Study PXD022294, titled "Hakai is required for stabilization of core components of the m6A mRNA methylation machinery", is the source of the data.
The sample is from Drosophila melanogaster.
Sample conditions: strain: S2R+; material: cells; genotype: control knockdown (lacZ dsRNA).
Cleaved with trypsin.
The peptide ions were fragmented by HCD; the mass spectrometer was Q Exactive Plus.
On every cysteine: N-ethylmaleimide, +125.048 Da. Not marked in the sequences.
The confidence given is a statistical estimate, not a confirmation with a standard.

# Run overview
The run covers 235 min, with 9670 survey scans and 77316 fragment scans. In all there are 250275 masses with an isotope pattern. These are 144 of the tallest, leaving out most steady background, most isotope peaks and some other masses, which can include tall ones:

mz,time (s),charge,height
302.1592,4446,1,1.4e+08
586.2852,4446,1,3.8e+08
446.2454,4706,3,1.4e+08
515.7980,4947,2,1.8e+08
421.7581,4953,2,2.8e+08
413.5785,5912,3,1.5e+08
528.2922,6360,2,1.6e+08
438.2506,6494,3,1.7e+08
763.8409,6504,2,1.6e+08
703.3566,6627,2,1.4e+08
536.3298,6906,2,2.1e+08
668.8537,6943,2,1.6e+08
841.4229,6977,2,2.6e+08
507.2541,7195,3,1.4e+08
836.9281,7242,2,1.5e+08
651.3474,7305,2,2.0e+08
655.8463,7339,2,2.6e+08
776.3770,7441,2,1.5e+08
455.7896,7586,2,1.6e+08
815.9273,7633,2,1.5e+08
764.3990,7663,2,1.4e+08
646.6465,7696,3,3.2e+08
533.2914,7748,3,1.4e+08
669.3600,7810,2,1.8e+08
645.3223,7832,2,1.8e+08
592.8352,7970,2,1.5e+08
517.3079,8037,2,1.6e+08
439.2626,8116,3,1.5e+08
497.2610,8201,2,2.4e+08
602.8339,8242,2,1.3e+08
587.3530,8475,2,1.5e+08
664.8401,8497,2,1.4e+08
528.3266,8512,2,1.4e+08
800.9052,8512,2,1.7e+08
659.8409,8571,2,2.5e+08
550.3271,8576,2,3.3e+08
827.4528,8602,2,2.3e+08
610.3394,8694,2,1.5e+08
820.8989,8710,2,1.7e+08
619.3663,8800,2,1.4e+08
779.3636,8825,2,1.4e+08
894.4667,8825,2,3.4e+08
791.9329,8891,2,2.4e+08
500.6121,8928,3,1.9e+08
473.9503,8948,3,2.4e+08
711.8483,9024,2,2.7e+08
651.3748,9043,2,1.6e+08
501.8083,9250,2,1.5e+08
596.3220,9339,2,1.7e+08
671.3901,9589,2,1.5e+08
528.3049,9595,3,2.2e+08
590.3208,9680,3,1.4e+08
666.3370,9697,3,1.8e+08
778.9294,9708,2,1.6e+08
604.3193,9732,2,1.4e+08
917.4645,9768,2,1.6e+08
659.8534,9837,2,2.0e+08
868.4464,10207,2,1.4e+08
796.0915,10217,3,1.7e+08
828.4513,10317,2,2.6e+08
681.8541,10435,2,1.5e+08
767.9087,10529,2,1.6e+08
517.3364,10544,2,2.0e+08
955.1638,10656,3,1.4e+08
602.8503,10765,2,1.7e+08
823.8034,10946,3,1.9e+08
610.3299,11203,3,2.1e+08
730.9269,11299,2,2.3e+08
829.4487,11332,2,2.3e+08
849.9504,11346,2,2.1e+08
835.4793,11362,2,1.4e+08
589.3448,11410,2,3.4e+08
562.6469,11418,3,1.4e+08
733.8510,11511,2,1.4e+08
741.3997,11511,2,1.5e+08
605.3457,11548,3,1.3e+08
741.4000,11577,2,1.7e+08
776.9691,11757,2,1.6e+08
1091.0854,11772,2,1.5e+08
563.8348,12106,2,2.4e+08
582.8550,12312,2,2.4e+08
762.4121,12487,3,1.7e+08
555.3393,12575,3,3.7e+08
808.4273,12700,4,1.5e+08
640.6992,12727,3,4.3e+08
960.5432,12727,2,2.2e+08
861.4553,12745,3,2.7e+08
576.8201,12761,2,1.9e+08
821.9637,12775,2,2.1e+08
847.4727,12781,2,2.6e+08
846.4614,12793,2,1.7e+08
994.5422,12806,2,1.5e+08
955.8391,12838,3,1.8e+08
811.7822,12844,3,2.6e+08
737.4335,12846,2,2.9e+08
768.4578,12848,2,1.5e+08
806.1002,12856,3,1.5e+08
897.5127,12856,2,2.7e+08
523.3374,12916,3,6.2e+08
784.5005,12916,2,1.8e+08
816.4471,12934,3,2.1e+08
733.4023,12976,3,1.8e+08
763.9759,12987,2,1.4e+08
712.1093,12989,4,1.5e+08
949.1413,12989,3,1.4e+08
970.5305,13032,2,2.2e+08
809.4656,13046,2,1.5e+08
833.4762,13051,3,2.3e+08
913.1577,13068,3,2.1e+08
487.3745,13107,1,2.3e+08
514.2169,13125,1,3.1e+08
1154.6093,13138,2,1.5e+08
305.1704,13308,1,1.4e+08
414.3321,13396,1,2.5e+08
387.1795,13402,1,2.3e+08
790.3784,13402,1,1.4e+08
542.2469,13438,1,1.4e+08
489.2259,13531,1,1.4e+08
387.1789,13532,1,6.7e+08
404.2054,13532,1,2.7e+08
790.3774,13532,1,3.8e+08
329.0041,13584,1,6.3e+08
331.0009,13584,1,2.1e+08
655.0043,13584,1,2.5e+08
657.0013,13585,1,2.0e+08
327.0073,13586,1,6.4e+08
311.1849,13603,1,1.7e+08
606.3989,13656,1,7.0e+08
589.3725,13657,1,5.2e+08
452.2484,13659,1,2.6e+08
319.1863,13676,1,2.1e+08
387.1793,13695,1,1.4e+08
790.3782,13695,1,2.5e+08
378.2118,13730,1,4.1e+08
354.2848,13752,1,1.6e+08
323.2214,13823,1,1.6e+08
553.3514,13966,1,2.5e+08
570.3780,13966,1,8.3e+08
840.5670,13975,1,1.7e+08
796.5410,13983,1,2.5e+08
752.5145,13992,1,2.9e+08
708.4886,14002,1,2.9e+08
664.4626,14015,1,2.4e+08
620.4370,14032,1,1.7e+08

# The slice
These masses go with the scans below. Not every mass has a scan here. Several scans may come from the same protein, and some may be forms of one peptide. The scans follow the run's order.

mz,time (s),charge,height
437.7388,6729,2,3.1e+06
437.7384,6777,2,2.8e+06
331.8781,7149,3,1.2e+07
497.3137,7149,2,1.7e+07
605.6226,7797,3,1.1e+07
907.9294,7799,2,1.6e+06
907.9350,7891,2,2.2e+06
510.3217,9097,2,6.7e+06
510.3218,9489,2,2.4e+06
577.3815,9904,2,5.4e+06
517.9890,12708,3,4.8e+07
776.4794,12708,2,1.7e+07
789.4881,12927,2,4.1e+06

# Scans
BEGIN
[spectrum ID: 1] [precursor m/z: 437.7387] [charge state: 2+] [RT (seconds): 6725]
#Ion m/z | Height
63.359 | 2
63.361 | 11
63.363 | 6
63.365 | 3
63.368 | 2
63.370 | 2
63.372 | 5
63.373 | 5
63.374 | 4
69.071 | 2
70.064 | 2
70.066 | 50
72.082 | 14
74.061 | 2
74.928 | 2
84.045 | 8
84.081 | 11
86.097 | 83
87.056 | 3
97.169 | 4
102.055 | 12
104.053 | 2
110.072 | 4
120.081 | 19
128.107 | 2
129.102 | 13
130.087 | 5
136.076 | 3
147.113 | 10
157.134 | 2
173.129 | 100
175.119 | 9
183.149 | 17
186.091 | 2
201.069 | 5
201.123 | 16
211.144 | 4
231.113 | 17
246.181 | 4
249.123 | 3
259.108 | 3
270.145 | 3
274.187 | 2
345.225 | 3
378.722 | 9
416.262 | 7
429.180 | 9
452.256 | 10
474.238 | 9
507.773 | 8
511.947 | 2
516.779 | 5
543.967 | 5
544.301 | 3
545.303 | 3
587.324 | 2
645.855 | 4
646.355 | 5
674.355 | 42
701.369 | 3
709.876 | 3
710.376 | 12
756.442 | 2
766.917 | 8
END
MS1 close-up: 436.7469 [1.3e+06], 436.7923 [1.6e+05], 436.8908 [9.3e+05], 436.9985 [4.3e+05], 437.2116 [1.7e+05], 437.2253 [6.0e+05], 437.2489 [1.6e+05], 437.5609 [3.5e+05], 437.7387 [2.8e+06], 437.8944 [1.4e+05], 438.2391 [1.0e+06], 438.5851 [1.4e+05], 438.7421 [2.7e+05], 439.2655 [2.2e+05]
Potential peptides:
- SISICVK - 99%
From: Protein MON2 homolog (mon2, Q9VLT1)
Ions assigned: 147.113 = y1; 246.181 = y2; 474.238 = y3; 587.324 = y4; 674.355 = y5; 201.123 = b2; 129.102 = y1-H2O; 130.087 = y1-NH3; 270.145 = b3-H2O; 173.129 = a2; 429.180 = internal SIC; 72.082 = imm. V; 84.081 = imm. K-NH3; 86.097 = imm. L/I

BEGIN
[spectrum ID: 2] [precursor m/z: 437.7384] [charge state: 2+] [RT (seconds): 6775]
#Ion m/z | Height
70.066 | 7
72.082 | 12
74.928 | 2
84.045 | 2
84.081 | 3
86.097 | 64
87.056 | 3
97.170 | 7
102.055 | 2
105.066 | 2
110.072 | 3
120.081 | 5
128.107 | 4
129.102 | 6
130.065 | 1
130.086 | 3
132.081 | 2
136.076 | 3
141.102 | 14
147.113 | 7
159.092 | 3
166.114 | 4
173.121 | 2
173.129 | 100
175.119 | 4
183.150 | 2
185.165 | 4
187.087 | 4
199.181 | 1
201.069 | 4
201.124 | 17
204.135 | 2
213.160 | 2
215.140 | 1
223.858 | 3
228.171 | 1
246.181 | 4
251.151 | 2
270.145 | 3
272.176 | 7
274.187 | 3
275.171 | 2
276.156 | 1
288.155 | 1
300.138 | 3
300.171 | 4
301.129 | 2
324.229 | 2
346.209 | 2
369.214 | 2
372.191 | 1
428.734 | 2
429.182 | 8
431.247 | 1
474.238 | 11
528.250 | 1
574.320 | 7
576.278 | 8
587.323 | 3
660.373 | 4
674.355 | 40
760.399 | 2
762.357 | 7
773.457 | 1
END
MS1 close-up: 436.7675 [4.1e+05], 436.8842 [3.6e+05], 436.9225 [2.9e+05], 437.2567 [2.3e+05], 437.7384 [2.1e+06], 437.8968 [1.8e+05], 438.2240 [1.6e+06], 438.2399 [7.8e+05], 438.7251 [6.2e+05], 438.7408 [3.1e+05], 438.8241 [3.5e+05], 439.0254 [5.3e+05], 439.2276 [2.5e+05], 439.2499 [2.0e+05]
Same precursor as scan 1. Shared peaks include that scan's b2, y1, y2, y3, y4 and y5.
Potential peptides:
- SISICVK - 98%
From: Protein MON2 homolog (mon2, Q9VLT1)
Ions assigned: 147.113 = y1; 246.181 = y2; 474.238 = y3; 587.323 = y4; 674.355 = y5; 201.124 = b2; 288.155 = b3; 129.102 = y1-H2O; 130.086 = y1-NH3; 228.171 = y2-H2O; 270.145 = b3-H2O; 173.129 = a2; 428.734 = p-H2O²⁺; 429.182 = internal SIC; 528.250 = internal SICV; 72.082 = imm. V; 84.081 = imm. K-NH3; 86.097 = imm. L/I

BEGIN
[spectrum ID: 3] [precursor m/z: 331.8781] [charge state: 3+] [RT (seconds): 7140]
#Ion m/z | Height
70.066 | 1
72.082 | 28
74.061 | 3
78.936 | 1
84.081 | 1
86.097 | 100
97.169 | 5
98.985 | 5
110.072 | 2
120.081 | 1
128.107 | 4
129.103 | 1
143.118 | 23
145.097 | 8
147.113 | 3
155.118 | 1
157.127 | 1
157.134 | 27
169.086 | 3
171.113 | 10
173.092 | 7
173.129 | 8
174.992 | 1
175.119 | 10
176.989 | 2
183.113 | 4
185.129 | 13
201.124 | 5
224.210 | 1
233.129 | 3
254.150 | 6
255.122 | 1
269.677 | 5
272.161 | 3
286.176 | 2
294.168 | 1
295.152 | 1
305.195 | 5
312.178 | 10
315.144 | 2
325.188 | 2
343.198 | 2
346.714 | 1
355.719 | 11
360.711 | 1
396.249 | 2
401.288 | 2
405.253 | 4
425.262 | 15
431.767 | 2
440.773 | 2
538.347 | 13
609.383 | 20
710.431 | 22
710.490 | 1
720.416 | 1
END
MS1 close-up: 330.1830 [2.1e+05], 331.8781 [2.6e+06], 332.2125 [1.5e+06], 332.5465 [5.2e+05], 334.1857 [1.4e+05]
Potential peptides:
- LAVTALLHR - 99%
From: Protein MON2 homolog (mon2, Q9VLT1)
Ions assigned: 175.119 = y1; 312.178 = y2; 425.262 = y3; 538.347 = y4; 269.677 = y4²⁺; 609.383 = y5; 305.195 = y5²⁺; 710.431 = y6; 355.719 = y6²⁺; 405.253 = y7²⁺; 440.773 = y8²⁺; 185.129 = b2; 294.168 = y2-H2O; 295.152 = y2-NH3; 346.714 = y6-H2O²⁺; 396.249 = y7-H2O²⁺; 431.767 = y8-H2O²⁺; 157.134 = a2; 143.118 = internal AV-CO; 145.097 = internal TA-CO; 171.113 = internal AV; 173.092 = internal TA; 173.129 = internal VT-CO; 183.113 = internal VT-H2O; 201.124 = internal VT; 254.150 = internal AVT-H2O; 272.161 = internal AVT; 286.176 = internal TAL; 343.198 = internal AVTA; 72.082 = imm. V; 74.061 = imm. T; 86.097 = imm. L/I; 110.072 = imm. H

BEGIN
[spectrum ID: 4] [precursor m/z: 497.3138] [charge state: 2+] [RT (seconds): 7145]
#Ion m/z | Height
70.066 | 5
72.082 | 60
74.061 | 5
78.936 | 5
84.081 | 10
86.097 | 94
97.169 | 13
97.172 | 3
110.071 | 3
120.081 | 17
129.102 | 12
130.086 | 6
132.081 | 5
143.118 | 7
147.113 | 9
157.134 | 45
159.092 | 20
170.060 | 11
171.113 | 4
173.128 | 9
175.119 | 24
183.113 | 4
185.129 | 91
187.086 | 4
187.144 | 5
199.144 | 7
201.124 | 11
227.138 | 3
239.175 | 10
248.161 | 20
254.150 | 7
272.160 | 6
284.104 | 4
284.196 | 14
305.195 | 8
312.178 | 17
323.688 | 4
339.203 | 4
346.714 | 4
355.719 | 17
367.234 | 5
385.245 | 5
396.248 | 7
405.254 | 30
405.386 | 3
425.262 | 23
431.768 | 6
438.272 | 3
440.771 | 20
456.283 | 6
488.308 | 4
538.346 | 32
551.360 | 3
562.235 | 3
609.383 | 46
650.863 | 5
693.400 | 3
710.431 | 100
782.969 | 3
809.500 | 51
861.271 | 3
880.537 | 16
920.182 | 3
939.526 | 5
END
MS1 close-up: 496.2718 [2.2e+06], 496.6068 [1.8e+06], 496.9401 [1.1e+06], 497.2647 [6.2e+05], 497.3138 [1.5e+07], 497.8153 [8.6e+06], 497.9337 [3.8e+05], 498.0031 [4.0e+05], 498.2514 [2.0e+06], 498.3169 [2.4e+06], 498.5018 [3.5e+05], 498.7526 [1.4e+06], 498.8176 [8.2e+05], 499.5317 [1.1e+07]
Same neutral mass as scan 3, at another charge and at about the same time. Shared peaks include that scan's y3, y4, y5, y5²⁺, y6, y6²⁺, y7²⁺ and y8²⁺.
Potential peptides:
- LAVTALLHR - 99%
From: Protein MON2 homolog (mon2, Q9VLT1)
Ions assigned: 175.119 = y1; 312.178 = y2; 425.262 = y3; 538.346 = y4; 609.383 = y5; 305.195 = y5²⁺; 710.431 = y6; 355.719 = y6²⁺; 809.500 = y7; 405.254 = y7²⁺; 880.537 = y8; 440.771 = y8²⁺; 185.129 = b2; 284.196 = b3; 385.245 = b4; 456.283 = b5; 693.400 = y6-NH3; 346.714 = y6-H2O²⁺; 396.248 = y7-H2O²⁺; 431.768 = y8-H2O²⁺; 367.234 = b4-H2O; 438.272 = b5-H2O; 551.360 = b6-H2O; 157.134 = a2; 488.308 = p-H2O²⁺; 143.118 = internal AV-CO; 171.113 = internal AV; 173.128 = internal VT-CO; 183.113 = internal VT-H2O; 201.124 = internal VT; 254.150 = internal AVT-H2O; 272.160 = internal AVT; 72.082 = imm. V; 74.061 = imm. T; 86.097 = imm. L/I; 110.071 = imm. H

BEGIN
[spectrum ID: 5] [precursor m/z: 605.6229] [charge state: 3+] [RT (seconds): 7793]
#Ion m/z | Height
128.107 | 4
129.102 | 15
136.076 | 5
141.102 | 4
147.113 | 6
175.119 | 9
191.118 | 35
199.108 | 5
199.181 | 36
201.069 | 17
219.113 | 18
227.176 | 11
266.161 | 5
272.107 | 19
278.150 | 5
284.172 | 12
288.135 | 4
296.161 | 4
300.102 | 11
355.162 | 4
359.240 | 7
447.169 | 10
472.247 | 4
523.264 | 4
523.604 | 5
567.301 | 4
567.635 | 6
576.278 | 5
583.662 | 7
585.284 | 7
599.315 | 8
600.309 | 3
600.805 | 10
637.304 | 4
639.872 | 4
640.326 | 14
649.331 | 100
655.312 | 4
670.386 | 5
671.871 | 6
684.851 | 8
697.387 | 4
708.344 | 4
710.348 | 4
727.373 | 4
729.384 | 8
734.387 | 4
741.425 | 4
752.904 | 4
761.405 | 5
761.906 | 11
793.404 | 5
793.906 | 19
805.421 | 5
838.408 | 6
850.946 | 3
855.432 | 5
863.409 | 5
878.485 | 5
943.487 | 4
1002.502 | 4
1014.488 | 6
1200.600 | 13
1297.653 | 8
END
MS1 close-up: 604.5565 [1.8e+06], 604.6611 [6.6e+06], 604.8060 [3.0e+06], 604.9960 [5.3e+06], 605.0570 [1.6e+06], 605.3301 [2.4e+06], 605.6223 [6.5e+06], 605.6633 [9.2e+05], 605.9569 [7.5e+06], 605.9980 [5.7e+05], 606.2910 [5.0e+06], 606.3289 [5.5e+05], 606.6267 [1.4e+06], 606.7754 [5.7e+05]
Potential peptides:
- FACAPPTFQQSVEHK - 99%
From: Protein MON2 homolog (mon2, Q9VLT1)
Ions assigned: 147.113 = y1; 284.172 = y2; 599.315 = y5; 727.373 = y6; 855.432 = y7; 1002.502 = y8; 1200.600 = y10; 600.805 = y10²⁺; 1297.653 = y11; 649.331 = y11²⁺; 684.851 = y12²⁺; 219.113 = b2; 447.169 = b3; 129.102 = y1-H2O; 266.161 = y2-H2O; 710.348 = y6-NH3; 838.408 = y7-NH3; 640.326 = y11-H2O²⁺; 191.118 = a2; 199.108 = internal PT; 272.107 = internal AC-CO; 278.150 = internal PPT-H2O; 296.161 = internal PPT; 300.102 = internal AC

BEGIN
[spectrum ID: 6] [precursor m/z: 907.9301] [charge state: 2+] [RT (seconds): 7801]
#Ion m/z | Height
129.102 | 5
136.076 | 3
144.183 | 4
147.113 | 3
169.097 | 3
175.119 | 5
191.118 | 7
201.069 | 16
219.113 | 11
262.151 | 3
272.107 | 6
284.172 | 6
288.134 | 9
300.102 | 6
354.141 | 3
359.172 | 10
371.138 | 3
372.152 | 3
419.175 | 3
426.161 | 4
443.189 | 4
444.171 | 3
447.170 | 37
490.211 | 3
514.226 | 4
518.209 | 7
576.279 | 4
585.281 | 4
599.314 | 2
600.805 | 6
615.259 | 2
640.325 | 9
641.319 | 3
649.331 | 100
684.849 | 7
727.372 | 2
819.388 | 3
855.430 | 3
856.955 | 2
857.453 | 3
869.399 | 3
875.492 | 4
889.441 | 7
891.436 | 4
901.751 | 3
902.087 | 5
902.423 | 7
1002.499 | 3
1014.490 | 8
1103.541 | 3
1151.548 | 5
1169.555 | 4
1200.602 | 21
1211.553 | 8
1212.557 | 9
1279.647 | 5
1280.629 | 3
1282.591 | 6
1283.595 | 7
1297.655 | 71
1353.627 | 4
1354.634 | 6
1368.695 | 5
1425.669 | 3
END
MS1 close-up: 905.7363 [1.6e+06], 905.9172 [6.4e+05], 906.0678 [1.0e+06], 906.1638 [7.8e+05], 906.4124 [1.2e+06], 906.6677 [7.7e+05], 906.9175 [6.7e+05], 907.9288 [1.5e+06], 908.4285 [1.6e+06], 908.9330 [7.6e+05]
The same neutral mass as scan 5, at another charge and at about the same time. The peaks in common include that scan's y6, y7, y8, y10, y10²⁺, y11, y11²⁺ and y12²⁺.
Potential peptides:
- FACAPPTFQQSVEHK - 99%
From: Protein MON2 homolog (mon2, Q9VLT1)
Ions assigned: 147.113 = y1; 284.172 = y2; 599.314 = y5; 727.372 = y6; 855.430 = y7; 1002.499 = y8; 1103.541 = y9; 1200.602 = y10; 600.805 = y10²⁺; 1297.655 = y11; 649.331 = y11²⁺; 1368.695 = y12; 684.849 = y12²⁺; 219.113 = b2; 447.170 = b3; 518.209 = b4; 615.259 = b5; 129.102 = y1-H2O; 1279.647 = y11-H2O; 1280.629 = y11-NH3; 640.325 = y11-H2O²⁺; 191.118 = a2; 419.175 = a3; 490.211 = a4; 169.097 = internal AP; 272.107 = internal AC-CO; 300.102 = internal AC; 371.138 = internal ACA

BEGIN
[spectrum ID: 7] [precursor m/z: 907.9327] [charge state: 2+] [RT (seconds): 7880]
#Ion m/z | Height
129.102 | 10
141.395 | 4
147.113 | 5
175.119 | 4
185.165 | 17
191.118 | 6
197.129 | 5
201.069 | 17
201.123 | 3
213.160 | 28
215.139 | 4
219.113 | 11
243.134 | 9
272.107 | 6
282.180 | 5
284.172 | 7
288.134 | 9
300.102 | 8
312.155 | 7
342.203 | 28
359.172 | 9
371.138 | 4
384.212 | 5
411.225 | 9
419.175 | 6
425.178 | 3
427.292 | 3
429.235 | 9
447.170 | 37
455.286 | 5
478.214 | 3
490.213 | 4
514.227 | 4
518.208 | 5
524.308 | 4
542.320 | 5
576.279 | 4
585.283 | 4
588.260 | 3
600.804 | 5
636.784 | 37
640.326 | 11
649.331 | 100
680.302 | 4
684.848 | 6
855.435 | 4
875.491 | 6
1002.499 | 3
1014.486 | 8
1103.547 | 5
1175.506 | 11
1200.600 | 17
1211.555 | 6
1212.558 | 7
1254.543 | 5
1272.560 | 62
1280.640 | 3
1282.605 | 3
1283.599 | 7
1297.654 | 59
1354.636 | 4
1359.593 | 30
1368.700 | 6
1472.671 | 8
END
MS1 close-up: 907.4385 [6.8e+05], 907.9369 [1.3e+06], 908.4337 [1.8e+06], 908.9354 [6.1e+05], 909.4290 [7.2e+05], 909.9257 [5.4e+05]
Same neutral mass as scan 5, at another charge. Shared peaks include scan 5's y2, y7, y8, y10, y10²⁺, y11, y11²⁺ and y12²⁺.
Potential peptides:
- FACAPPTFQQSVEHK - 99%
From: Protein MON2 homolog (mon2, Q9VLT1)
Ions assigned: 147.113 = y1; 284.172 = y2; 855.435 = y7; 1002.499 = y8; 1103.547 = y9; 1200.600 = y10; 600.804 = y10²⁺; 1297.654 = y11; 649.331 = y11²⁺; 1368.700 = y12; 684.848 = y12²⁺; 219.113 = b2; 447.170 = b3; 518.208 = b4; 129.102 = y1-H2O; 1280.640 = y11-NH3; 640.326 = y11-H2O²⁺; 191.118 = a2; 419.175 = a3; 490.213 = a4; 272.107 = internal AC-CO; 300.102 = internal AC; 371.138 = internal ACA

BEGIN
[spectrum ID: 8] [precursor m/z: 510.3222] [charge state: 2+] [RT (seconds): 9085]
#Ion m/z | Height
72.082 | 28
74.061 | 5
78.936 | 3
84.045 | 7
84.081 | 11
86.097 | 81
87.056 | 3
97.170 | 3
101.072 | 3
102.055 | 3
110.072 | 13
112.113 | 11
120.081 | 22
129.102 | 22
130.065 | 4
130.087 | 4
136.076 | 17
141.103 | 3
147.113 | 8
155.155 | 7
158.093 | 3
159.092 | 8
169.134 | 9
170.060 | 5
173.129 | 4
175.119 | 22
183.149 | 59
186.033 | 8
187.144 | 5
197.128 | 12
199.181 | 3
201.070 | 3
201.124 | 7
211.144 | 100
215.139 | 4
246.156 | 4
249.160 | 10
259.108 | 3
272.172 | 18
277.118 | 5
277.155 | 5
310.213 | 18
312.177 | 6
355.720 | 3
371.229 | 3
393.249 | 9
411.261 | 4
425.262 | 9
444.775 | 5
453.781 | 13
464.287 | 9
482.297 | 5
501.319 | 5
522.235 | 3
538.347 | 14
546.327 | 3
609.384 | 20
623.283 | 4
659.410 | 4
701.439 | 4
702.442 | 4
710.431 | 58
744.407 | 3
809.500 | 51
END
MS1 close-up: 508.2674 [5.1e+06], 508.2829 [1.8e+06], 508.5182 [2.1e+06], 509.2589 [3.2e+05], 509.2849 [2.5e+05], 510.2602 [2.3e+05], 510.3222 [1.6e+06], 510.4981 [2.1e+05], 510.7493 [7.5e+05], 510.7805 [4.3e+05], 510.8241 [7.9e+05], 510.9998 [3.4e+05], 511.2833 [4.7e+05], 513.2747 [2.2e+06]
Relative to scan 4, this peptide measures about 26.02 Da heavier. The peaks in common include scan 4's y1, y2, y3, y4, y5, y6, y6²⁺ and y7. Moved by the same mass: scan 4's b2 to 211.144, b3 to 310.213, b4 to 411.261, b5 to 482.297.
Potential peptides:
- (+26)-LAVTALLHR - 75%
From: Protein MON2 homolog (mon2, Q9VLT1), if the peptide is right
Ions assigned: 175.119 = y1; 312.177 = y2; 425.262 = y3; 538.347 = y4; 609.384 = y5; 710.431 = y6; 355.720 = y6²⁺; 809.500 = y7; 211.144 = b2; 310.213 = b3; 411.261 = b4; 482.297 = b5; 158.093 = y1-NH3; 393.249 = b4-H2O; 464.287 = b5-H2O; 112.113 = a1; 183.149 = a2; 501.319 = p-H2O²⁺; 173.129 = internal VT-CO; 201.124 = internal VT; 72.082 = imm. V; 74.061 = imm. T; 86.097 = imm. L/I; 110.072 = imm. H

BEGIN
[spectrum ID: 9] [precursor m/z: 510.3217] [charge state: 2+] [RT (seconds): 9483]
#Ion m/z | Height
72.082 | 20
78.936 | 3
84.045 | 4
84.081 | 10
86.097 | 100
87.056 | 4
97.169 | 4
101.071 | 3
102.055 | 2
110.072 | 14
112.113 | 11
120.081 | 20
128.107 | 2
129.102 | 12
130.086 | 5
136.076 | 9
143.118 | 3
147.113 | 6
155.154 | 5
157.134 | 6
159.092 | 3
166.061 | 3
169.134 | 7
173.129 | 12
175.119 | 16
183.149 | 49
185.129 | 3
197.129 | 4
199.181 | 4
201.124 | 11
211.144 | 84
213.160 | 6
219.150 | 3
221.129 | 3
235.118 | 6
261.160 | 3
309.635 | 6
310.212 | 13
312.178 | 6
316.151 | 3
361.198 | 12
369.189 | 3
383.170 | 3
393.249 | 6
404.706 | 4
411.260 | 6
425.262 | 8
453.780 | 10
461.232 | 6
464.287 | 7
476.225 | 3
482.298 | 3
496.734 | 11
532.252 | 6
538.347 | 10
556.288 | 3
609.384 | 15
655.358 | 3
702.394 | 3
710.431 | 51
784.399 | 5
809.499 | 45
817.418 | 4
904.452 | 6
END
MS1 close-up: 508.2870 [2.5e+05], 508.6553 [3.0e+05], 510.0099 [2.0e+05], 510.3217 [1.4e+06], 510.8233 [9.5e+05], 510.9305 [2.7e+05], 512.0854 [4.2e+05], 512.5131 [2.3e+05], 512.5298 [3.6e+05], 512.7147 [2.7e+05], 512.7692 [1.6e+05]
Compared with scan 4, this peptide measures about 26.02 Da heavier. The peaks in common include scan 4's y1, y2, y3, y4, y5, y6 and y7. Moved by the same mass: scan 4's b2 to 211.144, b3 to 310.212, b4 to 411.260, b5 to 482.298.
Potential peptides:
- (+26)-LAVTALLHR - 70%
From: Protein MON2 homolog (mon2, Q9VLT1), if the peptide is right
Ions assigned: 175.119 = y1; 312.178 = y2; 425.262 = y3; 538.347 = y4; 609.384 = y5; 710.431 = y6; 809.499 = y7; 211.144 = b2; 310.212 = b3; 411.260 = b4; 482.298 = b5; 261.160 = y4-NH3²⁺; 393.249 = b4-H2O; 464.287 = b5-H2O; 112.113 = a1; 183.149 = a2; 157.134 = internal AL-CO; 173.129 = internal VT-CO; 185.129 = internal AL; 201.124 = internal VT; 72.082 = imm. V; 86.097 = imm. L/I; 110.072 = imm. H

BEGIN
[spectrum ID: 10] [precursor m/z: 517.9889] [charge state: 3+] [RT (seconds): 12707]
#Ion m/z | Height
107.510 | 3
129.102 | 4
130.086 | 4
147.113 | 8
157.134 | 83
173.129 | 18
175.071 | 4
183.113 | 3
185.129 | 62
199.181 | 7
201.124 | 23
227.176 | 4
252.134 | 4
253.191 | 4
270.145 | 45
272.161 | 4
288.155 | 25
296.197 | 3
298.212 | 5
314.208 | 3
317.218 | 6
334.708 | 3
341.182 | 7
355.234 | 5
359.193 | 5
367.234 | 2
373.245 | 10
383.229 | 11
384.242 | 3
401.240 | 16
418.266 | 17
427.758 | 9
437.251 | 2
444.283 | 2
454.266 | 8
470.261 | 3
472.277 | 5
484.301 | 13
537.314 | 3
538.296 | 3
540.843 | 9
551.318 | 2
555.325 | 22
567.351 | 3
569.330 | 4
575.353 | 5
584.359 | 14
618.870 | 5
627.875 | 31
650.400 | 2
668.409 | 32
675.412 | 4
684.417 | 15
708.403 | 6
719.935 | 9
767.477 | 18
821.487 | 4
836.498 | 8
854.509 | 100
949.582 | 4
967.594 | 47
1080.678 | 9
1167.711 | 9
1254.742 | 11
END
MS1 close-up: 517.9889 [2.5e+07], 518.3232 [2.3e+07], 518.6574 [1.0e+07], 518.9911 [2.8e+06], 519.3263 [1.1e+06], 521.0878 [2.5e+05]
Potential peptides:
- LAISSLISVLHTGLK - 99%
From: Protein MON2 homolog (mon2, Q9VLT1)
Ions assigned: 147.113 = y1; 317.218 = y3; 418.266 = y4; 555.325 = y5; 668.409 = y6; 334.708 = y6²⁺; 767.477 = y7; 384.242 = y7²⁺; 854.509 = y8; 427.758 = y8²⁺; 967.594 = y9; 484.301 = y9²⁺; 1080.678 = y10; 540.843 = y10²⁺; 1167.711 = y11; 584.359 = y11²⁺; 1254.742 = y12; 627.875 = y12²⁺; 684.417 = y13²⁺; 719.935 = y14²⁺; 185.129 = b2; 298.212 = b3; 472.277 = b5; 129.102 = y1-H2O; 130.086 = y1-NH3; 401.240 = y4-NH3; 201.124 = y4-NH3²⁺; 537.314 = y5-H2O; 538.296 = y5-NH3; 650.400 = y6-H2O; 836.498 = y8-H2O; 949.582 = y9-H2O; 575.353 = y11-H2O²⁺; 618.870 = y12-H2O²⁺; 675.412 = y13-H2O²⁺; 367.234 = b4-H2O; 454.266 = b5-H2O; 567.351 = b6-H2O; 157.134 = a2; 444.283 = a5; 175.071 = internal SS; 199.181 = internal LI-CO; 227.176 = internal LI; 270.145 = internal ISS-H2O; 272.161 = internal AIS; 288.155 = internal ISS; 296.197 = internal SLI-H2O; 314.208 = internal SLI; 359.193 = internal AISS; 437.251 = internal SVLH

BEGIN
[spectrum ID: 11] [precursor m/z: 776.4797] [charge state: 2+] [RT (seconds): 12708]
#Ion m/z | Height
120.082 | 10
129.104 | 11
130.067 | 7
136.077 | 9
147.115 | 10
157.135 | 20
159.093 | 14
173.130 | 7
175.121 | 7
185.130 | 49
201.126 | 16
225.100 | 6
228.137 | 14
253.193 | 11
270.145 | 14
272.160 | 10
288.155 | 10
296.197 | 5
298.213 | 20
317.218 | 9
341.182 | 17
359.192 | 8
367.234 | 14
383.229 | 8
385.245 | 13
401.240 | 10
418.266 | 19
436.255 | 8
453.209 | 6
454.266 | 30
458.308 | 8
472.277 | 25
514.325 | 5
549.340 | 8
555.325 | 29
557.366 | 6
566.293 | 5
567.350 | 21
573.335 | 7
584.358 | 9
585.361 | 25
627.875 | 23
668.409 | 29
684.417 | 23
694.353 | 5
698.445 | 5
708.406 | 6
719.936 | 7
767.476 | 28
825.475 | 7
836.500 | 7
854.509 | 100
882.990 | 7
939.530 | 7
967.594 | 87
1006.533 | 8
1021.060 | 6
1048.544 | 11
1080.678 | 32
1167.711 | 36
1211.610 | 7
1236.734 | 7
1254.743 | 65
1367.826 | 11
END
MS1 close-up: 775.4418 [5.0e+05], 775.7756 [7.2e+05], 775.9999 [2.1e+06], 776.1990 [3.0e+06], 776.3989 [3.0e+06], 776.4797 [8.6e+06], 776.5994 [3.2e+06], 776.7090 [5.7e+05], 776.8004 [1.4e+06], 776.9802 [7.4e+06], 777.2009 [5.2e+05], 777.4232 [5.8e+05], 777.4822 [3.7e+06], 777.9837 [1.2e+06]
The same neutral mass as scan 10, in a different charge state and at about the same time. The peaks in common include that scan's y9, y10, y11, y11²⁺, y12, y12²⁺, y13²⁺ and y14²⁺.
Potential peptides:
- LAISSLISVLHTGLK - 99%
From: Protein MON2 homolog (mon2, Q9VLT1)
Ions assigned: 147.115 = y1; 317.218 = y3; 418.266 = y4; 555.325 = y5; 668.409 = y6; 767.476 = y7; 854.509 = y8; 967.594 = y9; 1080.678 = y10; 1167.711 = y11; 584.358 = y11²⁺; 1254.743 = y12; 627.875 = y12²⁺; 1367.826 = y13; 684.417 = y13²⁺; 719.936 = y14²⁺; 185.130 = b2; 298.213 = b3; 385.245 = b4; 472.277 = b5; 585.361 = b6; 698.445 = b7; 129.104 = y1-H2O; 401.240 = y4-NH3; 836.500 = y8-H2O; 1236.734 = y12-H2O; 367.234 = b4-H2O; 454.266 = b5-H2O; 567.350 = b6-H2O; 157.135 = a2; 557.366 = a6; 173.130 = internal IS-CO; 201.126 = internal IS; 270.145 = internal ISS-H2O; 272.160 = internal AIS; 288.155 = internal ISS; 359.192 = internal AISS

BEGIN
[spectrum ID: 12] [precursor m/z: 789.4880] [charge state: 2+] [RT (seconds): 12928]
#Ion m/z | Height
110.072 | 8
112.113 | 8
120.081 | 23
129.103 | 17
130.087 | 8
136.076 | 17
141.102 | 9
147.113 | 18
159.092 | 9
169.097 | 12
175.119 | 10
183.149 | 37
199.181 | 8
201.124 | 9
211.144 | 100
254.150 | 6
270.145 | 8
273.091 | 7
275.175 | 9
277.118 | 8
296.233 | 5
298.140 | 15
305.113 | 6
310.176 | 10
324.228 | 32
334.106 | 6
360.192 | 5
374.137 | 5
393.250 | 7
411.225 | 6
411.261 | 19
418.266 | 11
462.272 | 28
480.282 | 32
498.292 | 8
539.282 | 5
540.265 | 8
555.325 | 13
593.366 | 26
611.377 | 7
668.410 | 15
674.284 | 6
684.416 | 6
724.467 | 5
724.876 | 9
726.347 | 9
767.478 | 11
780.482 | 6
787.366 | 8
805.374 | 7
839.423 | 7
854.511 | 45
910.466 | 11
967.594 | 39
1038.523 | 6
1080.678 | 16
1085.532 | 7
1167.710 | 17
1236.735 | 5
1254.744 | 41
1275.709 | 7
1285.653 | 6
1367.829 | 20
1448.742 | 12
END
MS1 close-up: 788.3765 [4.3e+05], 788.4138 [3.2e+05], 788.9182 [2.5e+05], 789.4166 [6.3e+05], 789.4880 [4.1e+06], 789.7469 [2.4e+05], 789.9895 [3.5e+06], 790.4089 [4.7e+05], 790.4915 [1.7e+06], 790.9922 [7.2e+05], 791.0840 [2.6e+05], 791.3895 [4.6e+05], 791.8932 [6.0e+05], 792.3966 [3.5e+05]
Against scan 10, this peptide measures about 26.02 Da heavier. Recurring here: that scan's y6, y7, y8, y9, y10, y11, y12 and y13²⁺. Shifted by that mass: that scan's b2 to 211.144, b3 to 324.228, b5 to 498.292.
Potential peptides:
- (+26)-LAISSLISVLHTGLK - 80%
From: Protein MON2 homolog (mon2, Q9VLT1), if the peptide is right
Ions assigned: 147.113 = y1; 418.266 = y4; 555.325 = y5; 668.410 = y6; 767.478 = y7; 854.511 = y8; 967.594 = y9; 1080.678 = y10; 1167.710 = y11; 1254.744 = y12; 1367.829 = y13; 684.416 = y13²⁺; 211.144 = b2; 324.228 = b3; 411.261 = b4; 498.292 = b5; 611.377 = b6; 724.467 = b7; 129.103 = y1-H2O; 130.087 = y1-NH3; 1236.735 = y12-H2O; 393.250 = b4-H2O; 480.282 = b5-H2O; 593.366 = b6-H2O; 112.113 = a1; 183.149 = a2; 296.233 = a3; 780.482 = p-H2O²⁺; 201.124 = internal IS; 110.072 = imm. H

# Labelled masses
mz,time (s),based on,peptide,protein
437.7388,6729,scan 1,SISICVK,mon2
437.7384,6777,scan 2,SISICVK,mon2
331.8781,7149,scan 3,LAVTALLHR,mon2
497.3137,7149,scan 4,LAVTALLHR,mon2
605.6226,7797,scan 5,FACAPPTFQQSVEHK,mon2
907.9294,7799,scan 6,FACAPPTFQQSVEHK,mon2
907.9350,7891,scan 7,FACAPPTFQQSVEHK,mon2
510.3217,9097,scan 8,(+26)-LAVTALLHR (uncertain),"mon2, if the peptide is right"
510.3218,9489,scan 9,(+26)-LAVTALLHR (uncertain),"mon2, if the peptide is right"
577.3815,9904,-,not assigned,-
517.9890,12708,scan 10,LAISSLISVLHTGLK,mon2
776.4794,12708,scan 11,LAISSLISVLHTGLK,mon2
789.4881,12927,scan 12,(+26)-LAISSLISVLHTGLK (uncertain),"mon2, if the peptide is right"

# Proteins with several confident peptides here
- Scans 1, 2, 3, 4, 5, 6, 7, 10 and 11: 4 peptides of Protein MON2 homolog (mon2, Q9VLT1). These scans cover residues 1311-1325, 1353-1359, 1401-1415 and 1563-1571 of its 1684 residues. Scans 8, 9 and 12 may belong here too.